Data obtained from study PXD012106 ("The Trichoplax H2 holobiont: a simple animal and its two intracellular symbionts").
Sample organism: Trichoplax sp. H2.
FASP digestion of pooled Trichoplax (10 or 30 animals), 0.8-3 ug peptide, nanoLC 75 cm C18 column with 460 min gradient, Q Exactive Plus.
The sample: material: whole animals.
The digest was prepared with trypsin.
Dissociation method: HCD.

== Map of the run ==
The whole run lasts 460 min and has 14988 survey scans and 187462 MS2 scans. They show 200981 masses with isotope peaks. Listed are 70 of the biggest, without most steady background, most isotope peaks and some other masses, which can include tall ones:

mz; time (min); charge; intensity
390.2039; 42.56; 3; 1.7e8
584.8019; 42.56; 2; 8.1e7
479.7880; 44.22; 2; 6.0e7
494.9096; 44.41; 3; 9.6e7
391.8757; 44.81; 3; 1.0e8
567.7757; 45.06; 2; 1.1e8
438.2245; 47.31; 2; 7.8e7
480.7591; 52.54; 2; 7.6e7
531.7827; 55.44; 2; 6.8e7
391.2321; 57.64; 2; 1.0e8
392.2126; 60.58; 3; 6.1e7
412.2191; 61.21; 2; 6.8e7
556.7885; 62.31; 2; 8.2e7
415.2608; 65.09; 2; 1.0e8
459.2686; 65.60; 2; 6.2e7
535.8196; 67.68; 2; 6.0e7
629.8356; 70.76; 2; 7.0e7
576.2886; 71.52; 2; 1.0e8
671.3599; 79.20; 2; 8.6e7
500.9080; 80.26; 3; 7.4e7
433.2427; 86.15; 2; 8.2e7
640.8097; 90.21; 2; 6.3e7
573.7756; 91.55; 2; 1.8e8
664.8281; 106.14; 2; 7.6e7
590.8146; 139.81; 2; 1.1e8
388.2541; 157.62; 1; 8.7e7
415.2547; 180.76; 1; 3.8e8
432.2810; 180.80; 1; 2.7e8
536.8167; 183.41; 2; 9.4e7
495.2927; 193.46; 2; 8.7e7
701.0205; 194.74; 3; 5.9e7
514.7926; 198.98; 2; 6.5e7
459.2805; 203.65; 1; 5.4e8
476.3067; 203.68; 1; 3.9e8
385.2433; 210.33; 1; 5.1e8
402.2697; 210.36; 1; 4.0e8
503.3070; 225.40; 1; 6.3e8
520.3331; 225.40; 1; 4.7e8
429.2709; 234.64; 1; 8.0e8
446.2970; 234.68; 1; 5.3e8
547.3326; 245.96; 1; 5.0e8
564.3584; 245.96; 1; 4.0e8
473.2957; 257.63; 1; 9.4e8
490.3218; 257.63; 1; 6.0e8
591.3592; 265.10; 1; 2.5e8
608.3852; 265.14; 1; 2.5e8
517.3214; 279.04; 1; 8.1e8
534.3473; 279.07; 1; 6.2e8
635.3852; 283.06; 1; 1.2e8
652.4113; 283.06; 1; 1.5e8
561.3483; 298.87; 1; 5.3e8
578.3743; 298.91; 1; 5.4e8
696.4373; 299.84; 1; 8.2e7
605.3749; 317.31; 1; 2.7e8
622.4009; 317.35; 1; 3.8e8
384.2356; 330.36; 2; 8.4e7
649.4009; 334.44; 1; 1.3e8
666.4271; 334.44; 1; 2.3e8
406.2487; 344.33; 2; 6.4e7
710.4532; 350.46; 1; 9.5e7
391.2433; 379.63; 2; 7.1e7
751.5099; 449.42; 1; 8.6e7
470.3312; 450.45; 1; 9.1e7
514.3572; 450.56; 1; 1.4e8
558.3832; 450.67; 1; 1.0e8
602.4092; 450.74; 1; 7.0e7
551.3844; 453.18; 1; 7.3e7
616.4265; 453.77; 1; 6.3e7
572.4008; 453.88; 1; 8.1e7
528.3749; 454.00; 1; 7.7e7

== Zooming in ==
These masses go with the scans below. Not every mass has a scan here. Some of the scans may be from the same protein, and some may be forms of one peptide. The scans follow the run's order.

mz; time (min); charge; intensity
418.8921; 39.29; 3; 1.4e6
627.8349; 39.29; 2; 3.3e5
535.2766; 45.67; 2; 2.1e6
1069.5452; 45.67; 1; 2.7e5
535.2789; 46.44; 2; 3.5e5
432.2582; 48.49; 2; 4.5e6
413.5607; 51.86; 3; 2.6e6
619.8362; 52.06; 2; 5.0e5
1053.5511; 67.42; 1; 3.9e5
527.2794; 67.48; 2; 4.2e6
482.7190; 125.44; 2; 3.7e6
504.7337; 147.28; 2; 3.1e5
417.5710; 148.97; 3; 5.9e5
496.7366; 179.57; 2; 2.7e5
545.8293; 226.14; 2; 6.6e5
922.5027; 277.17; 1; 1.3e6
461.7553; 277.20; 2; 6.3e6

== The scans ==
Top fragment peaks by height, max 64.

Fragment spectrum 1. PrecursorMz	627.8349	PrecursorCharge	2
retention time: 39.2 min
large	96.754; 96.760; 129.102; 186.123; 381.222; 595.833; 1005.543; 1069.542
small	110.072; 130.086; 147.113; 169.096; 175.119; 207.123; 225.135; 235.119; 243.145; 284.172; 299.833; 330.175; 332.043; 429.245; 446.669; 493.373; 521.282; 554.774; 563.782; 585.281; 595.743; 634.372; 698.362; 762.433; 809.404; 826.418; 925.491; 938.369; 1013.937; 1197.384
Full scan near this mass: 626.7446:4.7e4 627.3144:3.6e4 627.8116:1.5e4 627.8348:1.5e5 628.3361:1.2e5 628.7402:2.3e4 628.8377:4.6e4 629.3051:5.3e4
Annotated peaks: 147.113 is y_1 +K | 284.172 is y_2 +H | 381.222 is y_3 +P | 585.281 is y_5 +GM(ox) | 698.362 is y_6 +L | 826.418 is y_7 +Q | 925.491 is y_8 +V | 1069.542 is y_10 +GS | 186.123 is b_2 +GK | 243.145 is b_3 +G | 330.175 is b_4 +S | 429.245 is b_5 +V | 554.774 is b_11(2+) | 129.102 is y_1-18 | 130.086 is y_1-17 | 521.282 is y_5-64 | 809.404 is y_7-17 | 1005.543 is y_10-64 | 169.096 is b_2-17 | 225.135 is b_3-18 | 595.833 is precursor-64(2+) | 207.123 is int(PH-28) | 235.119 is int(PH) | 110.072 is immonium H
Potential peptides: {"GKGSVQLGM(ox)PHK": 0.99}
Protein: Large ribosomal subunit protein eL21 (TRIADDRAFT_37276, B3RMF8, Trichoplax adhaerens)

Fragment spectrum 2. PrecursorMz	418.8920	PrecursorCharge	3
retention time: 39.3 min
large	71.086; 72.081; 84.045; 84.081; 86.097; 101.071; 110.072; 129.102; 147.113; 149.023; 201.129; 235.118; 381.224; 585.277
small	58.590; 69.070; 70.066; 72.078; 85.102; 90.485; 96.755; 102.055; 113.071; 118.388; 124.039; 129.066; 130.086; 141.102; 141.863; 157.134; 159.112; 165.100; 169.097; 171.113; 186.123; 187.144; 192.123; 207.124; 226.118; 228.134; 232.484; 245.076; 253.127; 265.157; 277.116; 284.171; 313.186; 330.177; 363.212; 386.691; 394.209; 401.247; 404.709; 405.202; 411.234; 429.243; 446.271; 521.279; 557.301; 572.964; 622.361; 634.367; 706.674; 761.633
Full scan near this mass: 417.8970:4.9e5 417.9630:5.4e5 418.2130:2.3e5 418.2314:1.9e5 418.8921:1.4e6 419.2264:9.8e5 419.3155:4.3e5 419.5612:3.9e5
Same neutral mass as scan 1, at another charge and at about the same time. Recurring here: that scan's b_2, b_4, b_5, y_1, y_2, y_3 and y_5.
Annotated peaks: 147.113 is y_1 +K | 284.171 is y_2 +H | 381.224 is y_3 +P | 585.277 is y_5 +GM(ox) | 186.123 is b_2 +GK | 330.177 is b_4 +GS | 429.243 is b_5 +V | 557.301 is b_6 +Q | 129.102 is y_1-18 | 130.086 is y_1-17 | 363.212 is y_3-18 | 521.279 is y_5-64 | 634.367 is y_6-64 | 405.202 is y_7-17(2+) | 169.097 is b_2-17 | 226.118 is b_3-17 | 113.071 is b_3-18(2+) | 411.234 is b_5-18 | 401.247 is a_5 | 171.113 is int(LG) | 207.124 is int(PH-28) | 228.134 is int(VQ) | 235.118 is int(PH) | 70.066 is immonium P | 72.081 is immonium V | 84.045 is immonium Q-17 | 84.081 is immonium K-17 | 86.097 is immonium L/I | 101.071 is immonium Q | 110.072 is immonium H
Potential peptides: {"GKGSVQLGM(ox)PHK": 0.99}
Protein: Large ribosomal subunit protein eL21 (TRIADDRAFT_37276, B3RMF8, Trichoplax adhaerens)

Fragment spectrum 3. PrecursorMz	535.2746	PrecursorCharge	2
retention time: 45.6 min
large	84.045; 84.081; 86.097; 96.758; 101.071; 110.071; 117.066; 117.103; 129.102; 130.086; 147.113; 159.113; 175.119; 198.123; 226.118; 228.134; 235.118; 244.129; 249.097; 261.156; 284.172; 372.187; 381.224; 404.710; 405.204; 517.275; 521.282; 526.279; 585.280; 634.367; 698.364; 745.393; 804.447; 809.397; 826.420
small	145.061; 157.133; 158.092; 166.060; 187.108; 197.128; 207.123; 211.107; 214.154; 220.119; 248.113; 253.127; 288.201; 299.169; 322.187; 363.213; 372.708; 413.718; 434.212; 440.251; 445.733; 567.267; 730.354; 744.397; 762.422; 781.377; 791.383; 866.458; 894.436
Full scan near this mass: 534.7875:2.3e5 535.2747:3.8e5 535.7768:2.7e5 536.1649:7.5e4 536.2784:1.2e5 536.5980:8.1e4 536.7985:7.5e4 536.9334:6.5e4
Against scan 2, the neutral mass is about 185.12 Da lighter. Shared peaks include that scan's y_1, y_2, y_3 and y_5. Moved by the same mass: scan 2's b_4 to 145.061 (b_2 here), b_5 to 244.129 (b_3 here), b_6 to 372.187 (b_4 here).
Annotated peaks: 147.113 is y_1 +K | 284.172 is y_2 +H | 381.224 is y_3 +P | 585.280 is y_5 +GM(ox) | 698.364 is y_6 +L | 826.420 is y_7 +Q | 413.718 is y_7(2+) | 145.061 is b_2 +GS | 244.129 is b_3 +V | 372.187 is b_4 +Q | 129.102 is y_1-18 | 130.086 is y_1-17 | 363.213 is y_3-18 | 521.282 is y_5-64 | 634.367 is y_6-64 | 762.422 is y_7-64 | 809.397 is y_7-17 | 405.204 is y_7-17(2+) | 226.118 is b_3-18 | 117.066 is a_2 | 159.113 is int(SV-28) | 187.108 is int(SV) | 207.123 is int(PH-28) | 228.134 is int(VQ) | 235.118 is int(PH) | 299.169 is int(QLG) | 84.045 is immonium Q-17 | 84.081 is immonium K-17 | 86.097 is immonium L/I | 101.071 is immonium Q | 110.071 is immonium H
Potential peptides: {"GSVQLGM(ox)PHK": 0.99}
Protein: Large ribosomal subunit protein eL21 (TRIADDRAFT_37276, B3RMF8, Trichoplax adhaerens)

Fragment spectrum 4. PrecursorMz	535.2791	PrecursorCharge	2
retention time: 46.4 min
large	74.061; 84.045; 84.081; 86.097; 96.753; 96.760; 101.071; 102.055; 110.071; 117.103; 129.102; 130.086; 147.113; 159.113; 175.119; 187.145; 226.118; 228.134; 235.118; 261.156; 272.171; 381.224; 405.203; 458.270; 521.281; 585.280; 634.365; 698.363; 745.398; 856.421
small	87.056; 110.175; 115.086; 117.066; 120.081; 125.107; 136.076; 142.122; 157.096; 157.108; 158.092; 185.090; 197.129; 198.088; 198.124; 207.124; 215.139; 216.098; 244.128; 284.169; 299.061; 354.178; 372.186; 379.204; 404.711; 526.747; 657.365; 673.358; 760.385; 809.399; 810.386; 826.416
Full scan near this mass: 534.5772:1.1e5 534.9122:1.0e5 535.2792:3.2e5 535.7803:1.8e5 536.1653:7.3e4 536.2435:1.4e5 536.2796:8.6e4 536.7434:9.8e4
The same precursor as scan 3. Shared peaks include scan 3's b_3, b_4, y_1, y_2, y_3, y_5, y_6 and y_7.
Annotated peaks: 147.113 is y_1 +K | 284.169 is y_2 +H | 381.224 is y_3 +P | 585.280 is y_5 +GM(ox) | 698.363 is y_6 +L | 826.416 is y_7 +Q | 244.128 is b_3 +GSV | 372.186 is b_4 +Q | 129.102 is y_1-18 | 130.086 is y_1-17 | 521.281 is y_5-64 | 634.365 is y_6-64 | 809.399 is y_7-17 | 405.203 is y_7-17(2+) | 226.118 is b_3-18 | 354.178 is b_4-18 | 117.066 is a_2 | 207.124 is int(PH-28) | 228.134 is int(VQ) | 235.118 is int(PH) | 84.045 is immonium Q-17 | 84.081 is immonium K-17 | 86.097 is immonium L/I | 101.071 is immonium Q | 110.071 is immonium H
Potential peptides: {"GSVQLGM(ox)PHK": 0.99}
Protein: Large ribosomal subunit protein eL21 (TRIADDRAFT_37276, B3RMF8, Trichoplax adhaerens)

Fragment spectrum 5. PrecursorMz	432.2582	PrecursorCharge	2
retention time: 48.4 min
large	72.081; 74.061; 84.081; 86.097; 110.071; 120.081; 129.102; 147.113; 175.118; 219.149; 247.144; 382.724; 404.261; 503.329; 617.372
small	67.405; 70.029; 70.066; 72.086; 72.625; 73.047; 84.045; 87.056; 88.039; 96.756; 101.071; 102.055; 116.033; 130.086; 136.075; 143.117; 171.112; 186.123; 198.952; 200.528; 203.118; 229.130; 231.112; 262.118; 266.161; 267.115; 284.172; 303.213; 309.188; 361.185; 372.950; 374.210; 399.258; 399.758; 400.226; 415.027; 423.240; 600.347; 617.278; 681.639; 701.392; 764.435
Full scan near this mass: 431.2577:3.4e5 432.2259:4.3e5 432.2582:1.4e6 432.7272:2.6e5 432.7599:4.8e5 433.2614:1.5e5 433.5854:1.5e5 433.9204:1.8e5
Annotated peaks: 175.118 is y_1 +R | 303.213 is y_2 +K | 404.261 is y_3 +T | 503.329 is y_4 +V | 617.372 is y_5 +N | 309.188 is y_5(2+) | 764.435 is y_6 +F | 382.724 is y_6(2+) | 247.144 is b_2 +VF | 361.185 is b_3 +N | 600.347 is y_5-17 | 374.210 is y_6-17(2+) | 229.130 is b_2-18 | 219.149 is a_2 | 262.118 is int(FN) | 72.081 is immonium V | 74.061 is immonium T | 84.081 is immonium K-17 | 87.056 is immonium N | 120.081 is immonium F
Potential peptides: {"VFNVTKR": 0.99}
Protein: Large ribosomal subunit protein eL21 (TRIADDRAFT_37276, B3RMF8, Trichoplax adhaerens)

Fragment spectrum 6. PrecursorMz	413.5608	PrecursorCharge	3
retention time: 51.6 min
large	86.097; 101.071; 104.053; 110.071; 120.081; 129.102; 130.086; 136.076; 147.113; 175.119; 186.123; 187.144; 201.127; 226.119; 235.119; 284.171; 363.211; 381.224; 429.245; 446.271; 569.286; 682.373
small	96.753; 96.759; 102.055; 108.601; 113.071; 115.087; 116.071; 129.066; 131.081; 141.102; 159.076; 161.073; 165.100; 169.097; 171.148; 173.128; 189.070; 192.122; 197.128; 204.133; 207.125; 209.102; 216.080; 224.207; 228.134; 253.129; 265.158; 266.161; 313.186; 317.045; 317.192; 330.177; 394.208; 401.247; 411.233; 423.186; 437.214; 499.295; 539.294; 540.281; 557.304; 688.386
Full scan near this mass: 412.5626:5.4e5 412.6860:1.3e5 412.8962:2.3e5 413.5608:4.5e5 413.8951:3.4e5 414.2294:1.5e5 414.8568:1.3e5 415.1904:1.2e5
Against scan 2, this peptide measures about 15.99 Da lighter. Shared peaks include that scan's b_2, b_4, b_5, b_6, y_1, y_2 and y_3. Shifted by that mass: scan 2's y_5 to 569.286.
Annotated peaks: 147.113 is y_1 +K | 284.171 is y_2 +H | 381.224 is y_3 +P | 569.286 is y_5 +GM | 682.373 is y_6 +L | 186.123 is b_2 +GK | 330.177 is b_4 +GS | 429.245 is b_5 +V | 557.304 is b_6 +Q | 129.102 is y_1-18 | 130.086 is y_1-17 | 266.161 is y_2-18 | 363.211 is y_3-18 | 169.097 is b_2-17 | 226.119 is b_3-17 | 113.071 is b_3-18(2+) | 411.233 is b_5-18 | 539.294 is b_6-18 | 540.281 is b_6-17 | 161.073 is int(GM-28) | 189.070 is int(GM) | 207.125 is int(PH-28) | 228.134 is int(VQ) | 235.119 is int(PH) | 86.097 is immonium L/I | 101.071 is immonium Q | 104.053 is immonium M | 110.071 is immonium H
Potential peptides: {"GKGSVQLGMPHK": 0.99}
Protein: Large ribosomal subunit protein eL21 (TRIADDRAFT_37276, B3RMF8, Trichoplax adhaerens)

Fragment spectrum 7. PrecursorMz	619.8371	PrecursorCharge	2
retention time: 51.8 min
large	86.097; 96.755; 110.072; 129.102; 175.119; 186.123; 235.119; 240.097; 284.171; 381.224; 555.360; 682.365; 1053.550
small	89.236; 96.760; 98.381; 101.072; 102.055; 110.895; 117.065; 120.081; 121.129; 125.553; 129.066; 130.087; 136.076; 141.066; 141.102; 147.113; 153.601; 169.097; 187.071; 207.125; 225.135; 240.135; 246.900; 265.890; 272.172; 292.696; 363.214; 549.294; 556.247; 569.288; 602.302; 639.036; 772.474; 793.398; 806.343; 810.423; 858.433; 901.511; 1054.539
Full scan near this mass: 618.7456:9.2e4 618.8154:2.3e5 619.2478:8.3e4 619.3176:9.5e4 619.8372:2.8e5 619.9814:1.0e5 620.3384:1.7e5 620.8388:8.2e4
The same neutral mass as scan 6, in a different charge state and at about the same time. Recurring here: that scan's b_2, y_1, y_2, y_3, y_5 and y_6.
Annotated peaks: 147.113 is y_1 +K | 284.171 is y_2 +H | 381.224 is y_3 +P | 569.288 is y_5 +GM | 682.365 is y_6 +L | 810.423 is y_7 +Q | 1053.550 is y_10 +GSV | 186.123 is b_2 +GK | 129.102 is y_1-18 | 130.087 is y_1-17 | 363.214 is y_3-18 | 793.398 is y_7-17 | 169.097 is b_2-17 | 225.135 is b_3-18 | 86.097 is immonium L/I | 101.072 is immonium Q | 110.072 is immonium H
Potential peptides: {"GKGSVQLGMPHK": 0.99}
Protein: Large ribosomal subunit protein eL21 (TRIADDRAFT_37276, B3RMF8, Trichoplax adhaerens)

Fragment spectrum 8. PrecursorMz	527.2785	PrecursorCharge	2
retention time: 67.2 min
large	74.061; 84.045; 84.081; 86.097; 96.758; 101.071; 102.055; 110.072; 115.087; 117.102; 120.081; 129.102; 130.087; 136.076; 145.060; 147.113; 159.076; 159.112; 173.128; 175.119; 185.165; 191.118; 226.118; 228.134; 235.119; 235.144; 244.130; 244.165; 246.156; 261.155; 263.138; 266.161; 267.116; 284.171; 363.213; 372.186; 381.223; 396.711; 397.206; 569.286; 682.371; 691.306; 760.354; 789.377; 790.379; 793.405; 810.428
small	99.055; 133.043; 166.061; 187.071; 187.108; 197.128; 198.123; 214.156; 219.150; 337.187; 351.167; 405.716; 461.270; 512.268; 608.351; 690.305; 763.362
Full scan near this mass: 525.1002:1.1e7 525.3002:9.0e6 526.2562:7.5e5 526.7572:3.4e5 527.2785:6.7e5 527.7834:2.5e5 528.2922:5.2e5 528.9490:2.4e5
Against scan 3, the neutral mass is about 15.99 Da lighter. Shared peaks include scan 3's b_2, b_3, b_4, y_1, y_2 and y_3. Shifted by that mass, divided by the ion's charge: scan 3's y_5 to 569.286, y_6 to 682.371, y_7 to 810.428, y_7(2+) to 405.716.
Annotated peaks: 147.113 is y_1 +K | 284.171 is y_2 +H | 381.223 is y_3 +P | 512.268 is y_4 +M | 569.286 is y_5 +G | 682.371 is y_6 +L | 810.428 is y_7 +Q | 405.716 is y_7(2+) | 145.060 is b_2 +GS | 244.130 is b_3 +V | 372.186 is b_4 +Q | 129.102 is y_1-18 | 130.087 is y_1-17 | 266.161 is y_2-18 | 363.213 is y_3-18 | 793.405 is y_7-17 | 397.206 is y_7-17(2+) | 226.118 is b_3-18 | 159.112 is int(SV-28) | 187.108 is int(SV) | 228.134 is int(VQ) | 235.119 is int(PH) | 84.045 is immonium Q-17 | 84.081 is immonium K-17 | 86.097 is immonium L/I | 101.071 is immonium Q | 110.072 is immonium H
Potential peptides: {"GSVQLGMPHK": 0.99}
Protein: Large ribosomal subunit protein eL21 (TRIADDRAFT_37276, B3RMF8, Trichoplax adhaerens)

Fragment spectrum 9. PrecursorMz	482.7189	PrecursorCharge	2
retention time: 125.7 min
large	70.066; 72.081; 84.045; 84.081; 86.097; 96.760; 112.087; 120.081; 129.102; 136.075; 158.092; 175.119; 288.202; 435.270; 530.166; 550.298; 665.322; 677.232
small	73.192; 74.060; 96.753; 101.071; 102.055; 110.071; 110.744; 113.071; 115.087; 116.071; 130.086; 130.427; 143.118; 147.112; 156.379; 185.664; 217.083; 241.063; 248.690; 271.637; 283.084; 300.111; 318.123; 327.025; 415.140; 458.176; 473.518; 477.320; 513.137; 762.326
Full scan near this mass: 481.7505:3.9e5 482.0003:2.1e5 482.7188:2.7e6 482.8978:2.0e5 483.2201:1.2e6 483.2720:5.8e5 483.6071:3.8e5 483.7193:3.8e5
Annotated peaks: 175.119 is y_1 +R | 288.202 is y_2 +L | 435.270 is y_3 +F | 550.298 is y_4 +D | 665.322 is y_5 +D | 300.111 is b_2 +C(pyrocam)R | 415.140 is b_3 +D | 530.166 is b_4 +D | 677.232 is b_5 +F | 158.092 is y_1-17 | 283.084 is b_2-17 | 513.137 is b_4-17 | 86.097 is immonium L/I | 112.087 is immonium R-17 | 120.081 is immonium F
Potential peptides: {"C(pyrocam)RDDFLR": 0.75}
Protein: Large ribosomal subunit protein eL21 (TRIADDRAFT_37276, B3RMF8, Trichoplax adhaerens), if the peptide is right

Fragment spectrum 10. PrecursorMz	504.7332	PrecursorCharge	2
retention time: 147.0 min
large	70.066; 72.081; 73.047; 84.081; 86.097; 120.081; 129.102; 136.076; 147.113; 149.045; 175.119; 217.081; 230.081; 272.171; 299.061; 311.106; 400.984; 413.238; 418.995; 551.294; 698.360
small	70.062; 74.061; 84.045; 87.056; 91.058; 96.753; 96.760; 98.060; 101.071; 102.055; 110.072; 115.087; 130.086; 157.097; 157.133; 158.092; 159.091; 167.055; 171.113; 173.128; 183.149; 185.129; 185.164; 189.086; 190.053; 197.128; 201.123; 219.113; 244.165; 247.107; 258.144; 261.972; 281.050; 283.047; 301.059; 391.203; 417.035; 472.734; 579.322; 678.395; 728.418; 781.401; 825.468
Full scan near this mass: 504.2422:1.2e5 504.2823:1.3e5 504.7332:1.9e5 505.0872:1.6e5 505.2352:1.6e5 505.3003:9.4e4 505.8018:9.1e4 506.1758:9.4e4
Annotated peaks: 175.119 is y_1 +R | 551.294 is y_5 | 698.360 is y_6 +F | 311.106 is b_2 +YM(ox) | 158.092 is y_1-17 | 781.401 is y_7-64 | 247.107 is b_2-64 | 472.734 is precursor-64(2+) | 120.081 is immonium F | 136.076 is immonium Y
Potential peptides: {"YM(ox)FSAAFR": 0.90}
Protein: Large ribosomal subunit protein eL21 (TRIADDRAFT_37276, B3RMF8, Trichoplax adhaerens)

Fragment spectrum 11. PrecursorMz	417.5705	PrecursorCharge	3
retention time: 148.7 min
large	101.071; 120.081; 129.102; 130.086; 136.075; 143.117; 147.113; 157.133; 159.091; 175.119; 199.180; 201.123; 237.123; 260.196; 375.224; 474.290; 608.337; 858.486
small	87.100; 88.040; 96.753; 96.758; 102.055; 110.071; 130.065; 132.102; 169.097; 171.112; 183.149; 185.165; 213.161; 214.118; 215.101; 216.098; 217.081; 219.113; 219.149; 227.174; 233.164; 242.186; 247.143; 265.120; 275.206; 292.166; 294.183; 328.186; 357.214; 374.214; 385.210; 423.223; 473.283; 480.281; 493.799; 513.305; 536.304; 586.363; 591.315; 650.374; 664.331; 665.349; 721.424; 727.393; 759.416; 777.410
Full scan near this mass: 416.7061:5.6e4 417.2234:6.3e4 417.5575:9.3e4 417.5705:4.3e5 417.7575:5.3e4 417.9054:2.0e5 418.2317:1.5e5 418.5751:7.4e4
Annotated peaks: 147.113 is y_1 +K | 260.196 is y_2 +I | 375.224 is y_3 +D | 474.290 is y_4 +V | 759.416 is y_7 +GDI | 858.486 is y_8 +V | 493.799 is y_9(2+) +K | 265.120 is b_2 +TY | 664.331 is b_6 | 777.410 is b_7 +I | 129.102 is y_1-18 | 130.086 is y_1-17 | 242.186 is y_2-18 | 357.214 is y_3-18 | 237.123 is a_2 | 328.186 is int(DIV) | 385.210 is int(VGDI) | 88.040 is immonium D | 136.075 is immonium Y
Potential peptides: {"TYKVGDIVDIK": 0.99}
Protein: Large ribosomal subunit protein eL21 (TRIADDRAFT_37276, B3RMF8, Trichoplax adhaerens)

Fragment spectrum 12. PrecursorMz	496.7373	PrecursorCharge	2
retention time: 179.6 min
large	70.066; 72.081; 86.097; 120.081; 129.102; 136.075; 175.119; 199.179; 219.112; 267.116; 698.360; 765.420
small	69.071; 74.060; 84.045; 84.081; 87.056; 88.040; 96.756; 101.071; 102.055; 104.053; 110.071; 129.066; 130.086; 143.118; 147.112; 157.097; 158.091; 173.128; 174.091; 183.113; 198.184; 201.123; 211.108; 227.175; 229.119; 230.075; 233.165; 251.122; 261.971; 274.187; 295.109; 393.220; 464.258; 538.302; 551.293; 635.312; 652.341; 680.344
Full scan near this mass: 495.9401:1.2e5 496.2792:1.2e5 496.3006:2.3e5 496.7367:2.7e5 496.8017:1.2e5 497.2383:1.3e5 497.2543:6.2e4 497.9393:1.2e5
Relative to scan 10, this peptide measures about 15.99 Da lighter. Recurring here: that scan's y_1, y_5 and y_6. Moved by the same mass: that scan's b_2 to 295.109.
Annotated peaks: 175.119 is y_1 +R | 393.220 is y_3 +AF | 464.258 is y_4 +A | 551.293 is y_5 +S | 698.360 is y_6 +F | 295.109 is b_2 +YM | 158.091 is y_1-17 | 680.344 is y_6-18 | 267.116 is a_2 | 104.053 is immonium M | 120.081 is immonium F | 136.075 is immonium Y
Potential peptides: {"YMFSAAFR": 0.99}
Protein: Large ribosomal subunit protein eL21 (TRIADDRAFT_37276, B3RMF8, Trichoplax adhaerens)

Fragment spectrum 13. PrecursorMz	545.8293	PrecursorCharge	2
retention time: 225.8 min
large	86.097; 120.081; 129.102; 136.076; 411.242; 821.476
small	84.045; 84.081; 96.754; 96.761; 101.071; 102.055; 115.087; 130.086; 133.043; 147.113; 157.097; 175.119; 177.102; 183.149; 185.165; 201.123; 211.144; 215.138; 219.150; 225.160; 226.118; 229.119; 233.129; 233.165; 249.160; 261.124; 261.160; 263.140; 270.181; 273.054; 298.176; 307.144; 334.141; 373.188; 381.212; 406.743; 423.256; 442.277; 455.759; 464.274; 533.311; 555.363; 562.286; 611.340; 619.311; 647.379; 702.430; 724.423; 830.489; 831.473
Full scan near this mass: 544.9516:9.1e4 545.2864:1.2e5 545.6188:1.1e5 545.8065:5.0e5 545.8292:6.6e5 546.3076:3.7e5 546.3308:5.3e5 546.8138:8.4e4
Annotated peaks: 147.113 is y_1 +K | 423.256 is y_3 +YL | 611.340 is y_5 +ST | 724.423 is y_6 +L | 821.476 is y_7 +P | 411.242 is y_7(2+) | 157.097 is b_2 +GV | 270.181 is b_3 +I | 130.086 is y_1-17 | 129.102 is a_2 | 183.149 is int(IP-28) | 201.123 is int(LS) | 211.144 is int(IP) | 298.176 is int(PLS) | 562.286 is int(PLSTY) | 84.081 is immonium K-17 | 86.097 is immonium L/I | 136.076 is immonium Y
Potential peptides: {"GVIPLSTYLK": 0.99}
Protein: Large ribosomal subunit protein eL21 (TRIADDRAFT_37276, B3RMF8, Trichoplax adhaerens)
Likely also present: YPQFIPGIR [z=2] - 175.119 is y_1 | 261.124 is b_2 | 442.277 is y_4 | 555.363 is y_5 | 702.430 is y_6 | 830.489 is y_7

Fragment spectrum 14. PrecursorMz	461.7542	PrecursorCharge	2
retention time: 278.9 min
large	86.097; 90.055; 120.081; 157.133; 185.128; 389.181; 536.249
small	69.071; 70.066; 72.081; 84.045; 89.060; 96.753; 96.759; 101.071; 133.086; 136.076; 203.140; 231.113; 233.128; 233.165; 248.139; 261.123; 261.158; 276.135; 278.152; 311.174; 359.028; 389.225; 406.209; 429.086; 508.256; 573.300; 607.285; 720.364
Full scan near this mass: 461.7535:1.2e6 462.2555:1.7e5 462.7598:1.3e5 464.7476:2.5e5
Annotated peaks: 90.055 is y_1 +A | 203.140 is y_2 +I | 185.128 is b_2 +AL | 573.300 is b_5 +PYQ | 720.364 is b_6 +F | 157.133 is a_2 | 233.128 is int(PY-28) | 233.165 is int(FI-28) | 248.139 is int(QF-28) | 261.123 is int(PY) | 261.158 is int(FI) | 276.135 is int(QF) | 389.181 is int(PYQ) | 536.249 is int(PYQF) | 70.066 is immonium P | 84.045 is immonium Q-17 | 86.097 is immonium L/I | 101.071 is immonium Q | 120.081 is immonium F | 136.076 is immonium Y
Potential peptides: {"ALPYQFIA": 0.95}
Protein: Large ribosomal subunit protein eL21 (TRIADDRAFT_37276, B3RMF8, Trichoplax adhaerens)

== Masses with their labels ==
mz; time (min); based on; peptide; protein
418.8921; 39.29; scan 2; GKGSVQLGM(ox)PHK; Large ribosomal subunit protein eL21 (B3RMF8)
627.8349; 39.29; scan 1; GKGSVQLGM(ox)PHK; Large ribosomal subunit protein eL21 (B3RMF8)
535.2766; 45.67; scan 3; GSVQLGM(ox)PHK; Large ribosomal subunit protein eL21 (B3RMF8)
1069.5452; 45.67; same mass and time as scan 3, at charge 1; GSVQLGM(ox)PHK; Large ribosomal subunit protein eL21 (B3RMF8)
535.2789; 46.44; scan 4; GSVQLGM(ox)PHK; Large ribosomal subunit protein eL21 (B3RMF8)
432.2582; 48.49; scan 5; VFNVTKR; Large ribosomal subunit protein eL21 (B3RMF8)
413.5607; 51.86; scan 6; GKGSVQLGMPHK; Large ribosomal subunit protein eL21 (B3RMF8)
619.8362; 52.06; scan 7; GKGSVQLGMPHK; Large ribosomal subunit protein eL21 (B3RMF8)
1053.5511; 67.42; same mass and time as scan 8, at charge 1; GSVQLGMPHK; Large ribosomal subunit protein eL21 (B3RMF8)
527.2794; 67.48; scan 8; GSVQLGMPHK; Large ribosomal subunit protein eL21 (B3RMF8)
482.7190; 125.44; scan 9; C(pyrocam)RDDFLR (uncertain); Large ribosomal subunit protein eL21 (B3RMF8), if the peptide is right
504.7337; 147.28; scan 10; YM(ox)FSAAFR; Large ribosomal subunit protein eL21 (B3RMF8)
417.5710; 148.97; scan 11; TYKVGDIVDIK; Large ribosomal subunit protein eL21 (B3RMF8)
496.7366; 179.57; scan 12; YMFSAAFR; Large ribosomal subunit protein eL21 (B3RMF8)
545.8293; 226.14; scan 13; GVIPLSTYLK; Large ribosomal subunit protein eL21 (B3RMF8)
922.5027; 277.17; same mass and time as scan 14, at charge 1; ALPYQFIA; Large ribosomal subunit protein eL21 (B3RMF8)
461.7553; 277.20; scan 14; ALPYQFIA; Large ribosomal subunit protein eL21 (B3RMF8)

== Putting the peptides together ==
- Scans 1, 2, 3, 4, 5, 6, 7, 8, 10, 11, 12, 13 and 14: 7 peptides of Large ribosomal subunit protein eL21 (TRIADDRAFT_37276, B3RMF8, Trichoplax adhaerens). These scans cover residues 13-20, 23-55, 64-70 and 152-159 of its 159 residues. Scan 9 may belong here too.